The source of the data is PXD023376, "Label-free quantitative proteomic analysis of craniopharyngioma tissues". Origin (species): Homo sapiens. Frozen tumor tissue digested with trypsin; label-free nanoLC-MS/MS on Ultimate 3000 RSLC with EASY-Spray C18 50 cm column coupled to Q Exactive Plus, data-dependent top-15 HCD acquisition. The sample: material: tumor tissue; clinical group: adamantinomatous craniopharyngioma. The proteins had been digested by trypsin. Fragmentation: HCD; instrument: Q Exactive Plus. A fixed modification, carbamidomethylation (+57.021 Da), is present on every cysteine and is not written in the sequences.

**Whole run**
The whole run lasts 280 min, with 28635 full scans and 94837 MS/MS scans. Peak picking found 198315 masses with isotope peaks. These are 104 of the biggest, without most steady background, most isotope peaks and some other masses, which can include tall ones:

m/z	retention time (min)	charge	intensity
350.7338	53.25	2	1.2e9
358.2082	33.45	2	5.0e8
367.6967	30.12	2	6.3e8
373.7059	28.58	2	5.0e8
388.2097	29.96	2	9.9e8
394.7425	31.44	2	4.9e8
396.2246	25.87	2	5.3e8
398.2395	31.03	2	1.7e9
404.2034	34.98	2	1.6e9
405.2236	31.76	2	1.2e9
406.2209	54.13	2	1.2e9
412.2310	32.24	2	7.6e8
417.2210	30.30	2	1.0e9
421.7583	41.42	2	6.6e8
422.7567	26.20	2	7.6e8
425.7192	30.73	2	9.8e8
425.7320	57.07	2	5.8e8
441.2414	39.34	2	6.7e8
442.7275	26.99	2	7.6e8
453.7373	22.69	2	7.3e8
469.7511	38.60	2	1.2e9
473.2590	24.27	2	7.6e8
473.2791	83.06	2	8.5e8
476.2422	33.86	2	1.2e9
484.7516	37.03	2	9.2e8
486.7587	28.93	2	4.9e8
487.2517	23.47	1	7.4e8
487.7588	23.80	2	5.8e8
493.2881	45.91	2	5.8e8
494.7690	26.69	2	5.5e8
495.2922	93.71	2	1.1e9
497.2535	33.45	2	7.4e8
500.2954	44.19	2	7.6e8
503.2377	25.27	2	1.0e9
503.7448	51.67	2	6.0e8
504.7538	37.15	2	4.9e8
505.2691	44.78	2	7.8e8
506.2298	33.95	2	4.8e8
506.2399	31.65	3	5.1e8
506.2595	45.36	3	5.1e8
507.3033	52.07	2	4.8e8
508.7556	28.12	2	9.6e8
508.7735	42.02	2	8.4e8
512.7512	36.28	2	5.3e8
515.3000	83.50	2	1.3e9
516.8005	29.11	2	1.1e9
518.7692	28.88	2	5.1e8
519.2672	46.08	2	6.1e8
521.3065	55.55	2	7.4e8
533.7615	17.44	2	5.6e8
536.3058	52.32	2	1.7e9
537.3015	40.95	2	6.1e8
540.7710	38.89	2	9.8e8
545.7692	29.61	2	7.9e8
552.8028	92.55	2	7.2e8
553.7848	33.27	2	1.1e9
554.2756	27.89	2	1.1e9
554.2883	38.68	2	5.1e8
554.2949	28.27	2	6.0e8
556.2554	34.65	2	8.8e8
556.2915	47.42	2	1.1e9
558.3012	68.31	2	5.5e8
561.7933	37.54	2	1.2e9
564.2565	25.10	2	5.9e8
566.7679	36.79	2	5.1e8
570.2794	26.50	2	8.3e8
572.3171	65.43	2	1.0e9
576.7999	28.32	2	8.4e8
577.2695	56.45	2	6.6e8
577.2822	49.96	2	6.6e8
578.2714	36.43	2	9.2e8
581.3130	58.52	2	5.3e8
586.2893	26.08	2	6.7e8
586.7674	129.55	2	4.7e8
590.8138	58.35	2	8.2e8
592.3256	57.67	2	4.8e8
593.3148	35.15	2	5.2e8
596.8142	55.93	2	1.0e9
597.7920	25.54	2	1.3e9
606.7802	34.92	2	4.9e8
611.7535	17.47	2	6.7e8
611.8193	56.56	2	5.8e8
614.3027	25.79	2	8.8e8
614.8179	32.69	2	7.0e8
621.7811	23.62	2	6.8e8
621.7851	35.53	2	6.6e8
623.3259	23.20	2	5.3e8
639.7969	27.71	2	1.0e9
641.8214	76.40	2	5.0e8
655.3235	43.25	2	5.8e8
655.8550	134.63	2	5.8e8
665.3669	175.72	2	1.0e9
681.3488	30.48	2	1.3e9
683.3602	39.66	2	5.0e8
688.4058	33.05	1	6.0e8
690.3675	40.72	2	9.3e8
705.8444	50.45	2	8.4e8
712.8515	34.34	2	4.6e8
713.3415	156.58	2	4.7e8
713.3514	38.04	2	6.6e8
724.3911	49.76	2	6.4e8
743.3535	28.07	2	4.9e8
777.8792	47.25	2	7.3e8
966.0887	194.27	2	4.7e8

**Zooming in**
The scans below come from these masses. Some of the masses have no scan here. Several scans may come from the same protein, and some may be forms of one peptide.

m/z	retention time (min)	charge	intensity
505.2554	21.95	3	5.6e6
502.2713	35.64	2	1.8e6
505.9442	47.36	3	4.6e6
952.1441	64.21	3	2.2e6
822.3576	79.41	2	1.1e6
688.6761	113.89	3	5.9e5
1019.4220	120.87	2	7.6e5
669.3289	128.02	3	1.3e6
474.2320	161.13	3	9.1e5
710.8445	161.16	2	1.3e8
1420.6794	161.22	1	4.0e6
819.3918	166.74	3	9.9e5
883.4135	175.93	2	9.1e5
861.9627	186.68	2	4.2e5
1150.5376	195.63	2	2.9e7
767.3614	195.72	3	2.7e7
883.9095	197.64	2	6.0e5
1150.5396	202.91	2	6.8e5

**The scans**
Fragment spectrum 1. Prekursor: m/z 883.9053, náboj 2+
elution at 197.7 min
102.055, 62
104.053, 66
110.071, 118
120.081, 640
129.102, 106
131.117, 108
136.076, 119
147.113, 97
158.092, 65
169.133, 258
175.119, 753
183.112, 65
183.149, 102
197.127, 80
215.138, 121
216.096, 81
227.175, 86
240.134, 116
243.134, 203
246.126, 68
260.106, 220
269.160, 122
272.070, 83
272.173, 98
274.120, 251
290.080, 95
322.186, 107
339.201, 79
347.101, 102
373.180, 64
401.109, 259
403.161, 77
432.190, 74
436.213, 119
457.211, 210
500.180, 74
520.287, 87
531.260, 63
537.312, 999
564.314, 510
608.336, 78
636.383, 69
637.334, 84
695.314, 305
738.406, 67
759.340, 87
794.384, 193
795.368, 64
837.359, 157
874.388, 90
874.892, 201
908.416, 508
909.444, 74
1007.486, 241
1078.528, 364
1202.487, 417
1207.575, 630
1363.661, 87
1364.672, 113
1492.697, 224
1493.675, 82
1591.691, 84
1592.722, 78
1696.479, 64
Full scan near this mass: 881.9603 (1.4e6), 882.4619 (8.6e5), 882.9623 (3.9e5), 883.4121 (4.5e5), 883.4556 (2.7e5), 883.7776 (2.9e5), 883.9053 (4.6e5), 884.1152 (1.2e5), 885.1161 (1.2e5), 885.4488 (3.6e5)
Likeliest peptide: LCEGVEAVNVCVSSSR at M+1
Posterior probability: 55%
Not ruled out: something unlisted (45%)
Protein: Keratin, type II cuticular Hb3 (KRT83, P78385) (or a close relative), if the peptide is right
Matched peaks:
175.119: y1
1207.575: y11
908.416: y8
1078.528: y10
695.314: y6
274.120: b2
1007.486: y9
1492.697: y14
874.892: precursor-NH3²⁺
794.384: y7
436.213: y4
1364.672: y13+i
347.101: internal CEG
1363.661: y13
759.340: b7
1591.691: b15
403.161: b3
246.126: a2
158.092: y1-NH3
531.260: y10-NH3²⁺
102.055: immonium E

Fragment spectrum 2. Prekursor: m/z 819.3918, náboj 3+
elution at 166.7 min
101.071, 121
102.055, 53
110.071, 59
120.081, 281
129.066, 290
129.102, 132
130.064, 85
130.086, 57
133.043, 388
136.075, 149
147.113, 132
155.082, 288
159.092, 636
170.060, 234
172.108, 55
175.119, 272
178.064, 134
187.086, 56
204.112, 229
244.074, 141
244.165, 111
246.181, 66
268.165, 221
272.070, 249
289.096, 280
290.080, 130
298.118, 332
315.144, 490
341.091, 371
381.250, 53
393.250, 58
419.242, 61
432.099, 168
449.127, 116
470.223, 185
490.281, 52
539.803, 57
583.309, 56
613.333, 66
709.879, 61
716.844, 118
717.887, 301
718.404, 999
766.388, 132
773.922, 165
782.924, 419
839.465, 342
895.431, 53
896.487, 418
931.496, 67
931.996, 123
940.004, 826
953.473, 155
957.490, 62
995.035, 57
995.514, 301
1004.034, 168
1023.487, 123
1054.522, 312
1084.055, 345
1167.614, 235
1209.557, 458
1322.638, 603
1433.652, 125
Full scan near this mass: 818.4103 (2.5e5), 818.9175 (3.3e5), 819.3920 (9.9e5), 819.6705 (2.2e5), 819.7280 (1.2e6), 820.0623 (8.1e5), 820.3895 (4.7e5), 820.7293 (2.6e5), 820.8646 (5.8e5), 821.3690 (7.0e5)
Likeliest peptide: ECCQSNLEPLFAGYIETLRR
Posterior probability: 99%
Protein: Keratin, type II cuticular Hb3 (KRT83, P78385) (or a close relative)
Matched peaks:
718.404: y12²⁺
940.004: y16²⁺
782.924: y13²⁺
896.487: y15²⁺
133.043: immonium C(cam)
1084.055: y18²⁺
839.465: y14²⁺
995.514: y17-NH3²⁺
129.066: internal AG
120.081: immonium F
289.096: internal CQ
175.119: y1
272.070: b2-H2O
432.099: b3-H2O
1004.034: y17²⁺
773.922: y13-H2O²⁺
136.075: immonium Y
290.080: b2
931.996: y16-NH3²⁺+i
101.071: immonium Q
449.127: internal CCQ
931.496: y16-NH3²⁺
613.333: y10²⁺
539.803: y9²⁺
995.035: y17-H2O²⁺
102.055: a1

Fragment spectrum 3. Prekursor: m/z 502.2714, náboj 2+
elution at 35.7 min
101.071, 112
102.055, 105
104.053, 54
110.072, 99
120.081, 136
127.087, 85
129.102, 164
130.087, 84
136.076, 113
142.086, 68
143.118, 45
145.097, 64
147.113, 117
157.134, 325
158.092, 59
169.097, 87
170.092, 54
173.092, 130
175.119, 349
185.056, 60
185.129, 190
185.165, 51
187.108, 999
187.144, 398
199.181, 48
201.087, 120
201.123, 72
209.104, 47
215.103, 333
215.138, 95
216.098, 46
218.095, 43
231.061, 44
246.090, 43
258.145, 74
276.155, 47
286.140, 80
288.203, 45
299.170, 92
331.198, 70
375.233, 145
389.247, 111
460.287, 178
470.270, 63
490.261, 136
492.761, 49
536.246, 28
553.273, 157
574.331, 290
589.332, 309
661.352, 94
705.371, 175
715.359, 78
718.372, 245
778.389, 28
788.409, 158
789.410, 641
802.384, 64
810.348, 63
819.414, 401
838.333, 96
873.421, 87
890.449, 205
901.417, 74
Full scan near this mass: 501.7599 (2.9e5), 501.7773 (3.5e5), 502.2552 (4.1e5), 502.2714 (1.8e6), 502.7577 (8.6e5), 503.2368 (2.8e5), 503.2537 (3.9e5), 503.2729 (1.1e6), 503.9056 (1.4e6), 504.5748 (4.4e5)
Likeliest peptide: LANMNATIR
Posterior probability: 99%
Protein: Ferroportin (SLC40A1, Q9NP59)
Matched peaks:
819.414: y7
175.119: y1
157.134: a2
574.331: y5
890.449: y8
185.129: b2
460.287: y4
705.371: y6
389.247: y3
299.170: b3
873.421: y8-NH3
802.384: y7-NH3
158.092: y1-NH3
104.053: immonium M
288.203: y2

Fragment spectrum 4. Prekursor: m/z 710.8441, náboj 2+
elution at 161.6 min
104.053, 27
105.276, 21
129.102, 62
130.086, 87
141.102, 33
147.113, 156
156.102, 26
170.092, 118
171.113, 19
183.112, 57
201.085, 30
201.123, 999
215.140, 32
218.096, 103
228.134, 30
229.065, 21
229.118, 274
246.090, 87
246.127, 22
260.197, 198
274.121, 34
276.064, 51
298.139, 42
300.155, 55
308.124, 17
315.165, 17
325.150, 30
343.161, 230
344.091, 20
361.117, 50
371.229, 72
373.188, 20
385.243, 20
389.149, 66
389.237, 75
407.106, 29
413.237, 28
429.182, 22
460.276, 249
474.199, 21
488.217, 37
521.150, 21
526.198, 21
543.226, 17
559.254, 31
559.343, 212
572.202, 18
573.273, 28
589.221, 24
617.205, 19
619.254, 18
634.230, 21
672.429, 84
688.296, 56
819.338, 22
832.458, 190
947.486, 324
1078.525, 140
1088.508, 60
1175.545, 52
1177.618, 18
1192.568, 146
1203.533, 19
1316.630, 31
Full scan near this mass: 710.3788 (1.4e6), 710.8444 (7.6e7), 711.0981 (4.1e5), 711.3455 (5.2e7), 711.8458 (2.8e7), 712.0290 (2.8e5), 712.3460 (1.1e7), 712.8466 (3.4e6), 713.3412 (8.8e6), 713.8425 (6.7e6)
Likeliest peptide: DLNMDCIVAEIK
Posterior probability: 99%
Protein: Keratin, type II cuticular Hb3 (KRT83, P78385) (or a close relative)
Matched peaks:
201.123: a2
947.486: y8
229.118: b2
460.276: y4
343.161: b3
559.343: y5
260.197: y2
832.458: y7
147.113: y1
1192.568: y10
1078.525: y9
218.096: internal NM-CO
130.086: y1-NH3
246.090: internal NM
672.429: y6
389.237: y3
371.229: y3-H2O
389.149: internal DCI
129.102: y1-H2O
300.155: internal VAE
1175.545: y10-NH3
276.064: internal DC
361.117: internal NMD
488.217: internal DCIV
274.121: internal CI
325.150: b3-H2O
228.134: internal LN
201.085: internal AE
407.106: internal MDC
413.237: internal IVAE
104.053: immonium M
246.127: internal CI-CO
521.150: internal NMDC
474.199: b4
373.188: internal CIV
171.113: internal VA
572.202: b5-NH3
315.165: a3

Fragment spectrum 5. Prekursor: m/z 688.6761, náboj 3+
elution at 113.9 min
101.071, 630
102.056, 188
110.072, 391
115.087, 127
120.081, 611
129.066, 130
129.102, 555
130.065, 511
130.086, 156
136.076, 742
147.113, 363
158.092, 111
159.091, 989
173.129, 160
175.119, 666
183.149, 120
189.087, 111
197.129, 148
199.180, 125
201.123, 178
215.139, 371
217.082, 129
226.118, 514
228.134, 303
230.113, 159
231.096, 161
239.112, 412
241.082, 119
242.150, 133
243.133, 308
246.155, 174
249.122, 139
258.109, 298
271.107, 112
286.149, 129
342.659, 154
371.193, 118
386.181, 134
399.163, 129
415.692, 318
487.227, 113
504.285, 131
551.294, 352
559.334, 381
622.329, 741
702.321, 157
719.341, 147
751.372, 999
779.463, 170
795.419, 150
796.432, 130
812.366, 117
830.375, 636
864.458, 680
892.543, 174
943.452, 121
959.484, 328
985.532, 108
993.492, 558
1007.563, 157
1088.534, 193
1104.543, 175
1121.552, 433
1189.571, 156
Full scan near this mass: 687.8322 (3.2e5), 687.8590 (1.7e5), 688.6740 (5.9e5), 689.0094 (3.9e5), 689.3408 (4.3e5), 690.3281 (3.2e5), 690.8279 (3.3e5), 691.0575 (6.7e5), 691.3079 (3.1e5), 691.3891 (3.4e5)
Likeliest peptide: THFTSQQLQELEATFQR
Posterior probability: 99%
Protein: Pituitary homeobox 2 (PITX2, Q99697) (or a close relative)
Matched peaks:
751.372: y6
622.329: y5
864.458: y7
175.119: y1
830.375: b7
101.071: immonium Q
120.081: immonium F
993.492: y8
1121.552: y9
239.112: b2
110.072: immonium H
215.139: internal EL-CO
551.294: y4
415.692: b7²⁺
243.133: internal EL
258.109: internal QE
102.056: immonium E
1104.543: y9-NH3
230.113: internal QE-CO
702.321: b6
342.659: b6-H2O²⁺
249.122: internal FT
386.181: b3
242.150: internal QL
286.149: y2-NH3
943.452: b8
371.193: internal LQE
812.366: b7-H2O
487.227: b4
158.092: y1-NH3
189.087: internal TS

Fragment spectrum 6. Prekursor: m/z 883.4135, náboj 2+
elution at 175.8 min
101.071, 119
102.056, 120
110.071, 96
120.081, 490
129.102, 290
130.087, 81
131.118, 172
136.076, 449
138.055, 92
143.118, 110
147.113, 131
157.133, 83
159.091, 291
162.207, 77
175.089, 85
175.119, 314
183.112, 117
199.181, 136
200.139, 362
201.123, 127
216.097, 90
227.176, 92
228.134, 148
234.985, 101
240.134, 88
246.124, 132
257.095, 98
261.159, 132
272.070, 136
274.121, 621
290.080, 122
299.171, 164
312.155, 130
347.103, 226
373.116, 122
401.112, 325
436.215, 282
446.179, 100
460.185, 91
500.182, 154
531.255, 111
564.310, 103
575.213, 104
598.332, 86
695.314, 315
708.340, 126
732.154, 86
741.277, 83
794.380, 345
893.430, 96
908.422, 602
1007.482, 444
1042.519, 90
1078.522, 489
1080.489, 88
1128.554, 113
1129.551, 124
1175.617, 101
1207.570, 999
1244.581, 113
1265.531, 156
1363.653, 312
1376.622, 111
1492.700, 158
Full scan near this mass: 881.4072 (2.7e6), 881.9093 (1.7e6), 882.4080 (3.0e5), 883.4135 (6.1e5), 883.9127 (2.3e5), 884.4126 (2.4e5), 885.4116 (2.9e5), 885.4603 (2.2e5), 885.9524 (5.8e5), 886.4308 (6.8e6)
Likeliest peptide: LCEGVEAVNVCVSSSR
Posterior probability: 99%
Protein: Keratin, type II cuticular Hb3 (KRT83, P78385) (or a close relative)
Matched peaks:
1207.570: y11
274.121: b2
908.422: y8
1078.522: y10
1007.482: y9
794.380: y7
695.314: y6
175.119: y1
1363.653: y13
436.215: y4
347.103: internal CEG
1492.700: y14
272.070: internal CE-H2O
246.124: a2
290.080: internal CE
102.056: immonium E
531.255: y10-NH3²⁺
460.185: b4

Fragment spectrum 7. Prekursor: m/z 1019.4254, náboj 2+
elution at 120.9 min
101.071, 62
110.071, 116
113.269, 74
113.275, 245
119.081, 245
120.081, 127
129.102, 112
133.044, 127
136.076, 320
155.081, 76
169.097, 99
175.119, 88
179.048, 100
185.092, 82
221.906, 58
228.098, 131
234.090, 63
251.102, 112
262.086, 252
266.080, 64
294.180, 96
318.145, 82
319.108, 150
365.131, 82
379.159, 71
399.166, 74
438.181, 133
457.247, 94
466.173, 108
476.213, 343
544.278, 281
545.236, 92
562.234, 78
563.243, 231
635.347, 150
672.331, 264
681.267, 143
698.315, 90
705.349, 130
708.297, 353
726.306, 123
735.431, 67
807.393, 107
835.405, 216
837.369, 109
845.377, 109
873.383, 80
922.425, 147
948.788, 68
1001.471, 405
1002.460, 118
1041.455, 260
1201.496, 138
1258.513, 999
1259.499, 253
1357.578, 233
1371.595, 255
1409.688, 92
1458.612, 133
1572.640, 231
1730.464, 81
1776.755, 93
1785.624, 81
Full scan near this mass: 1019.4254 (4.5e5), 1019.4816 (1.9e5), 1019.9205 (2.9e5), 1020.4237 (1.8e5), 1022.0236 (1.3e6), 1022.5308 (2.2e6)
Likeliest peptide: TCGFNSIGCGFRPGNFSC
Posterior probability: 99%
Protein: Keratin, type II cuticular Hb3 (KRT83, P78385) (or a close relative)
Matched peaks:
1258.513: y11
1041.455: y9
1371.595: y12
262.086: b2
1357.578: b12
319.108: b3
681.267: y6
1458.612: y13
438.181: a4
120.081: immonium F
133.044: immonium C(cam)
466.173: b4
179.048: y1
1776.755: y16
365.131: internal CGF
266.080: y2
234.090: a2

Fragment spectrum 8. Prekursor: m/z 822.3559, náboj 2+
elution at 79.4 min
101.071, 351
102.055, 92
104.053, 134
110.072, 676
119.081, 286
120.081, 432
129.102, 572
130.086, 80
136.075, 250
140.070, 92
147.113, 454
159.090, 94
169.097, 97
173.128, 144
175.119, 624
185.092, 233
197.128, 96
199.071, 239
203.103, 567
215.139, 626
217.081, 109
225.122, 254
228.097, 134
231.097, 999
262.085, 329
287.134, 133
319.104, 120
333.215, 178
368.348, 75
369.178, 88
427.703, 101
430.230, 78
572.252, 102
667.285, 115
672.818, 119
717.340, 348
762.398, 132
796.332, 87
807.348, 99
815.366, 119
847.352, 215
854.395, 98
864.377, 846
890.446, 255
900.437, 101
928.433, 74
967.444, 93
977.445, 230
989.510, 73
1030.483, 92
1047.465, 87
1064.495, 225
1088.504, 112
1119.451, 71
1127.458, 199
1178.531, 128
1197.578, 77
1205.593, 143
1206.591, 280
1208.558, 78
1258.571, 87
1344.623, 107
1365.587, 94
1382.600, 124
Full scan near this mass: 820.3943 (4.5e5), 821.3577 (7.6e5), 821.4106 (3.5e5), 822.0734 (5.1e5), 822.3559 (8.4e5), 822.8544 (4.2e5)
Against scan 7, this peptide measures about 394.14 Da lighter. Shared peaks include that scan's b2 and b3. Shifted by that mass: that scan's y6 to 287.134 (y3 here), y11 to 864.377 (y8 here), y12 to 977.445 (y9 here), y13 to 1064.495 (y10 here), y16 to 1382.600 (y13 here).
Likeliest peptide: TCGFNSIGCGFRPGN
Posterior probability: 99%
Protein: Keratin, type II cuticular Hb3 (KRT83, P78385) (or a close relative)
Matched peaks:
864.377: y8
120.081: immonium F
262.085: b2
977.445: y9
1064.495: y10
847.352: y8-NH3
287.134: y3
1178.531: y11
1382.600: y13
319.104: b3
807.348: y7
1365.587: y13-NH3
1047.465: y10-NH3

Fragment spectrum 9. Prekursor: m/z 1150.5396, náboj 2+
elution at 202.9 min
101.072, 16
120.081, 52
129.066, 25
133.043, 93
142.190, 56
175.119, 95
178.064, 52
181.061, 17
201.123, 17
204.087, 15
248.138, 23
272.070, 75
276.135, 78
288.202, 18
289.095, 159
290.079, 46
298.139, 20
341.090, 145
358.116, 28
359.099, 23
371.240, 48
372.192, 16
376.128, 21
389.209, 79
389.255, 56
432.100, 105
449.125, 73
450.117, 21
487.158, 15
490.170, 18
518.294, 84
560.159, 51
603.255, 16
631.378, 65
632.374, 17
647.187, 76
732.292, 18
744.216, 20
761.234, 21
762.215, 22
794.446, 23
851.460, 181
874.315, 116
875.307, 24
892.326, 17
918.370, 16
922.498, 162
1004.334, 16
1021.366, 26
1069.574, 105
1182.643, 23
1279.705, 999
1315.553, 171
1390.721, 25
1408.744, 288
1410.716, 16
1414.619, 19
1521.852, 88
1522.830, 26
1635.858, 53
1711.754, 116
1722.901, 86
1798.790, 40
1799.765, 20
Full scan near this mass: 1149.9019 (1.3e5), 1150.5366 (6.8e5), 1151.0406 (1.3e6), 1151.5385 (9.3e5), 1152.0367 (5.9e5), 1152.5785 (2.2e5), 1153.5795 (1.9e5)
Likeliest peptide: ECCQSNLEPLFAGYIETLR
Posterior probability: 99%
Protein: Keratin, type II cuticular Hb3 (KRT83, P78385) (or a close relative)
Matched peaks:
1279.705: y11
1408.744: y12
851.460: y7
922.498: y8
289.095: internal CQ
874.315: b7-H2O
432.100: b3-H2O
1069.574: y9
175.119: y1
133.043: immonium C(cam)
1521.852: y13
1722.901: y15
518.294: y4
276.135: internal FAG
647.187: b5-H2O
272.070: b2-H2O
449.125: internal CCQ
631.378: y5
389.255: y3
1635.858: y14
120.081: immonium F
560.159: b4-H2O
371.240: y3-H2O
290.079: b2
358.116: internal CQS-H2O
1021.366: b8
1390.721: y12-H2O
129.066: internal AG
875.307: b7-NH3
794.446: y6
1182.643: y10
762.215: b6-NH3
450.117: b3
376.128: internal CQS
761.234: b6-H2O
288.202: y2
490.170: internal CQSN
892.326: b7
101.072: immonium Q
1004.334: b8-NH3

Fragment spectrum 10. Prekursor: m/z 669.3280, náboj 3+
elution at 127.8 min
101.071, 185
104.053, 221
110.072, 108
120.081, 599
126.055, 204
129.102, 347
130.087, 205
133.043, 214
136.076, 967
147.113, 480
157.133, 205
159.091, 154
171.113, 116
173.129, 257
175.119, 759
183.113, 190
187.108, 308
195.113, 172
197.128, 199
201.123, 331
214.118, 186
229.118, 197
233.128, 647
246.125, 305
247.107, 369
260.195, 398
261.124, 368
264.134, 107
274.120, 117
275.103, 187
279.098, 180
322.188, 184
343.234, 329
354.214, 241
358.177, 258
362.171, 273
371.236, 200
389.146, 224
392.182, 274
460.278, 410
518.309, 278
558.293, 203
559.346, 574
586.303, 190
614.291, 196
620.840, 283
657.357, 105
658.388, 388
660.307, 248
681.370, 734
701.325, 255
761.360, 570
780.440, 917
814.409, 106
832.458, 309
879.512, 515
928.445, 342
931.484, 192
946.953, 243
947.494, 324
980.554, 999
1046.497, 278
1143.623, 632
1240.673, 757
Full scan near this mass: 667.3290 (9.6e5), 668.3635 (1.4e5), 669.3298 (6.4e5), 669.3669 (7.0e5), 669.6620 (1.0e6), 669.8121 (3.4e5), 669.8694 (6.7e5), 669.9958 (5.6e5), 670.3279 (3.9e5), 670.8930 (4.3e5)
Compared with scan 4, this peptide measures about 585.29 Da heavier. Shared peaks include that scan's y1, y2, y4, y5, y7 and y8. Moved by the same mass: scan 4's b2 to 814.409 (b7 here), b3 to 928.445 (b8 here).
Likeliest peptide: LDNSRDLNMDCIVAEIK
Posterior probability: 99%
Protein: Keratin, type II cuticular Hb3 (KRT83, P78385) (or a close relative)
Matched peaks:
559.346: y5
147.113: y1
460.278: y4
260.195: y2
129.102: y1-H2O
928.445: b8
201.123: a2
947.494: y8
832.458: y7
701.325: b6
946.953: y16²⁺
104.053: immonium M
133.043: immonium C(cam)
130.087: y1-NH3
371.236: y3-H2O
229.118: b2
586.303: b5
814.409: b7
Further peaks fit a co-eluting peptide: PPYTVVYFPVR (2+), giving y1 175.119, b2 195.113, b3 358.177, y4 518.309, b5 558.293, y5 681.370, y6 780.440, y7 879.512, y8 980.554, y9 1143.623, y10 1240.673

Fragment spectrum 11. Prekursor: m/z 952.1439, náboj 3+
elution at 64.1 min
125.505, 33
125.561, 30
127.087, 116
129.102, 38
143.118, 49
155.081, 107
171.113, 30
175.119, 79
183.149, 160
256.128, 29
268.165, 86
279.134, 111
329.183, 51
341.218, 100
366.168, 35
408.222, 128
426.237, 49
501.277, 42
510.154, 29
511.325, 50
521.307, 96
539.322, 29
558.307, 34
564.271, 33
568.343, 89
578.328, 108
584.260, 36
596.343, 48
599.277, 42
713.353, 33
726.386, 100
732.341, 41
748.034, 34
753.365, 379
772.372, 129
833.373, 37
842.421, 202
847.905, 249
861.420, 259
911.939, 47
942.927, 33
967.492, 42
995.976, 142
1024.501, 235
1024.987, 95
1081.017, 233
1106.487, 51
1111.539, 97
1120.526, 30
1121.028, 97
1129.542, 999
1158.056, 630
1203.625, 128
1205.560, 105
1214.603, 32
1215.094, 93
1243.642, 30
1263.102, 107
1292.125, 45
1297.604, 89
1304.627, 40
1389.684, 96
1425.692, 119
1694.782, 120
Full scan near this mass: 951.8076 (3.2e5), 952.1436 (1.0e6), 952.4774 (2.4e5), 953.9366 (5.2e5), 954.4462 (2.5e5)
Likeliest peptide: GLAVGIALVM(ox)YGRMEEADALIESLCR at M+1
Posterior probability: 20%
Not ruled out: GLAVGIALVMYGRM(ox)EEADALIESLCR at M+1 (15%); VFPNSAPLEGGTRLTICGWDFGFRR at M+1 (5%); something unlisted (60%)
Protein: 26S proteasome non-ATPase regulatory subunit 1 (PSMD1, Q99460), if the peptide is right
Matched peaks (top candidate):
341.218: b4
175.119: y1
511.325: b6
143.118: a2
171.113: b2

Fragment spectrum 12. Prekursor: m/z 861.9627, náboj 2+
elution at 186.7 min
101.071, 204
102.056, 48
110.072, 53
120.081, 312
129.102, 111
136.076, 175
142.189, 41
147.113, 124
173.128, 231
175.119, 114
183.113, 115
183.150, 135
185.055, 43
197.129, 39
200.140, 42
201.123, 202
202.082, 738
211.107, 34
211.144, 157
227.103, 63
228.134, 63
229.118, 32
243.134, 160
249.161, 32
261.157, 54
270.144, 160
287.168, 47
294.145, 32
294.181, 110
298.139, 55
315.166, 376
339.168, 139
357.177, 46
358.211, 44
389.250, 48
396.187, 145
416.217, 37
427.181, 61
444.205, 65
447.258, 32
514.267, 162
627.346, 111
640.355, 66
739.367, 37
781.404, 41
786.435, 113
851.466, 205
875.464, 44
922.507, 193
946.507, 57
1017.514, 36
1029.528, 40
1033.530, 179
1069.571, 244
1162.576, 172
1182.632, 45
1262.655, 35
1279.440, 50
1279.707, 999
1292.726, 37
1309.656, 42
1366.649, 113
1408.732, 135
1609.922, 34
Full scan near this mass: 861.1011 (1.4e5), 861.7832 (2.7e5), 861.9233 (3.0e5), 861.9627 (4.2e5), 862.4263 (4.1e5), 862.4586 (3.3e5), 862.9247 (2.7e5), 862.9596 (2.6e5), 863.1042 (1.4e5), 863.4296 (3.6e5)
Compared with scan 9, the neutral mass is about 577.15 Da lighter. Recurring here: that scan's y1, y3, y7, y8, y9, y10, y11 and y12. Shifted by that mass: scan 9's b7 to 315.166 (b3 here), b8 to 444.205 (b4 here).
Likeliest peptide: SNLEPLFAGYIETLR
Posterior probability: 90%
Protein: Keratin, type II cuticular Hb3 (KRT83, P78385) (or a close relative)
Matched peaks:
1279.707: y11
202.082: b2
315.166: b3
120.081: immonium F
1069.571: y9
851.466: y7
922.507: y8
136.076: immonium Y
243.134: internal LE
211.144: internal PL
339.168: internal NLE-H2O
1408.732: y12
183.150: internal PL-CO
175.119: y1
640.355: y11²⁺
444.205: b4
227.103: internal EP
228.134: internal NL
427.181: b4-NH3
298.139: b3-NH3
261.157: internal LF
389.250: y3
102.056: immonium E
287.168: a3
357.177: internal NLE
1182.632: y10
358.211: internal PLF
185.055: b2-NH3
200.140: internal NL-CO
416.217: a4
1262.655: y11-NH3

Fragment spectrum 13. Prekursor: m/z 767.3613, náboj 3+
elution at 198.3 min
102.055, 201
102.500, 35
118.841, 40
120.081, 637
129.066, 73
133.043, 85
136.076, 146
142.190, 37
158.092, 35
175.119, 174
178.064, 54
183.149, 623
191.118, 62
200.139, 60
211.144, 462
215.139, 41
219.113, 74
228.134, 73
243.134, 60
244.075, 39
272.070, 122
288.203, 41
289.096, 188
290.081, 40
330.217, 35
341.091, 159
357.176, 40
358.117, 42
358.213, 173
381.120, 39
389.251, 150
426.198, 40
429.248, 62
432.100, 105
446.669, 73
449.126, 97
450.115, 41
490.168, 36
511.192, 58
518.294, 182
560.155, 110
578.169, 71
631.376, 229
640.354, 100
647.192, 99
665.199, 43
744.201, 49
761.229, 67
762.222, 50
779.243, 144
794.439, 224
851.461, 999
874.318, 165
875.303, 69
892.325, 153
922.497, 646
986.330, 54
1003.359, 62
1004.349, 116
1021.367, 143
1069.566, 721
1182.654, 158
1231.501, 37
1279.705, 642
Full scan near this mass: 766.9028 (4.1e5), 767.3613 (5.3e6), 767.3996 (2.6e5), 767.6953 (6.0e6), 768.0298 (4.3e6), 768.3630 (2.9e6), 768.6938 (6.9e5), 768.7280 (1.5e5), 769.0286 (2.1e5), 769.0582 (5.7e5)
Same neutral mass as scan 9, at another charge, but 5 min earlier. The peaks in common include that scan's y4, y5, y6, y7, y8, y9, y10 and y11.
Likeliest peptide: ECCQSNLEPLFAGYIETLR
Posterior probability: 99%
Protein: Keratin, type II cuticular Hb3 (KRT83, P78385) (or a close relative)
Matched peaks:
851.461: y7
1069.566: y9
922.497: y8
1279.705: y11
120.081: immonium F
183.149: internal PL-CO
211.144: internal PL
631.376: y5
794.439: y6
102.055: a1
289.096: internal CQ
518.294: y4
175.119: y1
358.213: internal PLF
874.318: b7-H2O
1182.654: y10
892.325: b7
389.251: y3
136.076: immonium Y
779.243: b6
1021.367: b8
272.070: b2-H2O
1004.349: b8-NH3
560.155: b4-H2O
432.100: b3-H2O
640.354: y11²⁺
647.192: b5-H2O
449.126: internal CCQ
133.043: immonium C(cam)
219.113: internal FA
228.134: internal NL
129.066: internal AG
578.169: b4
875.303: b7-NH3
761.229: b6-H2O
1003.359: b8-H2O
429.248: internal PLFA
191.118: internal FA-CO
243.134: internal LE
200.139: internal NL-CO
762.222: b6-NH3
665.199: b5
215.139: internal TL
450.115: b3
288.203: y2
290.081: b2
357.176: internal NLE
1231.501: b10
490.168: internal CQSN
158.092: y1-NH3

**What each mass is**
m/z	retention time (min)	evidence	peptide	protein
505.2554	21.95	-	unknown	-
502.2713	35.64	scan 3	LANMNATIR	SLC40A1
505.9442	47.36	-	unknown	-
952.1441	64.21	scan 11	GLAVGIALVM(ox)YGRMEEADALIESLCR at M+1 (only a guess)	PSMD1, if the peptide is right
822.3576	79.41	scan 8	TCGFNSIGCGFRPGN	KRT83 (or a close relative)
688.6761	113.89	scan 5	THFTSQQLQELEATFQR	PITX2 (or a close relative)
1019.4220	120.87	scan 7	TCGFNSIGCGFRPGNFSC	KRT83 (or a close relative)
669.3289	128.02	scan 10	LDNSRDLNMDCIVAEIK	KRT83 (or a close relative)
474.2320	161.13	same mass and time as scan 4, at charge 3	DLNMDCIVAEIK	KRT83 (or a close relative)
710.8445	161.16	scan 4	DLNMDCIVAEIK	KRT83 (or a close relative)
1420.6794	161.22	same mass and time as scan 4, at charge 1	DLNMDCIVAEIK	KRT83 (or a close relative)
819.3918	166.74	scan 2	ECCQSNLEPLFAGYIETLRR	KRT83 (or a close relative)
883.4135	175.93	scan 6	LCEGVEAVNVCVSSSR	KRT83 (or a close relative)
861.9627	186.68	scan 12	SNLEPLFAGYIETLR	KRT83 (or a close relative)
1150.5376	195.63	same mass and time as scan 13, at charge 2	ECCQSNLEPLFAGYIETLR	KRT83 (or a close relative)
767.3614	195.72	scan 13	ECCQSNLEPLFAGYIETLR	KRT83 (or a close relative)
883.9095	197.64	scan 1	LCEGVEAVNVCVSSSR at M+1 (uncertain)	KRT83 (or a close relative), if the peptide is right
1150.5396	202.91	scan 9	ECCQSNLEPLFAGYIETLR	KRT83 (or a close relative)

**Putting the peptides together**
- Scans 2, 4, 6, 7, 8, 9, 10, 12 and 13: 8 peptides of Keratin, type II cuticular Hb3 (KRT83, P78385). These scans cover residues 2-19, 150-169, 268-284 and 422-437 of its 493 residues. Scan 1 may belong here too.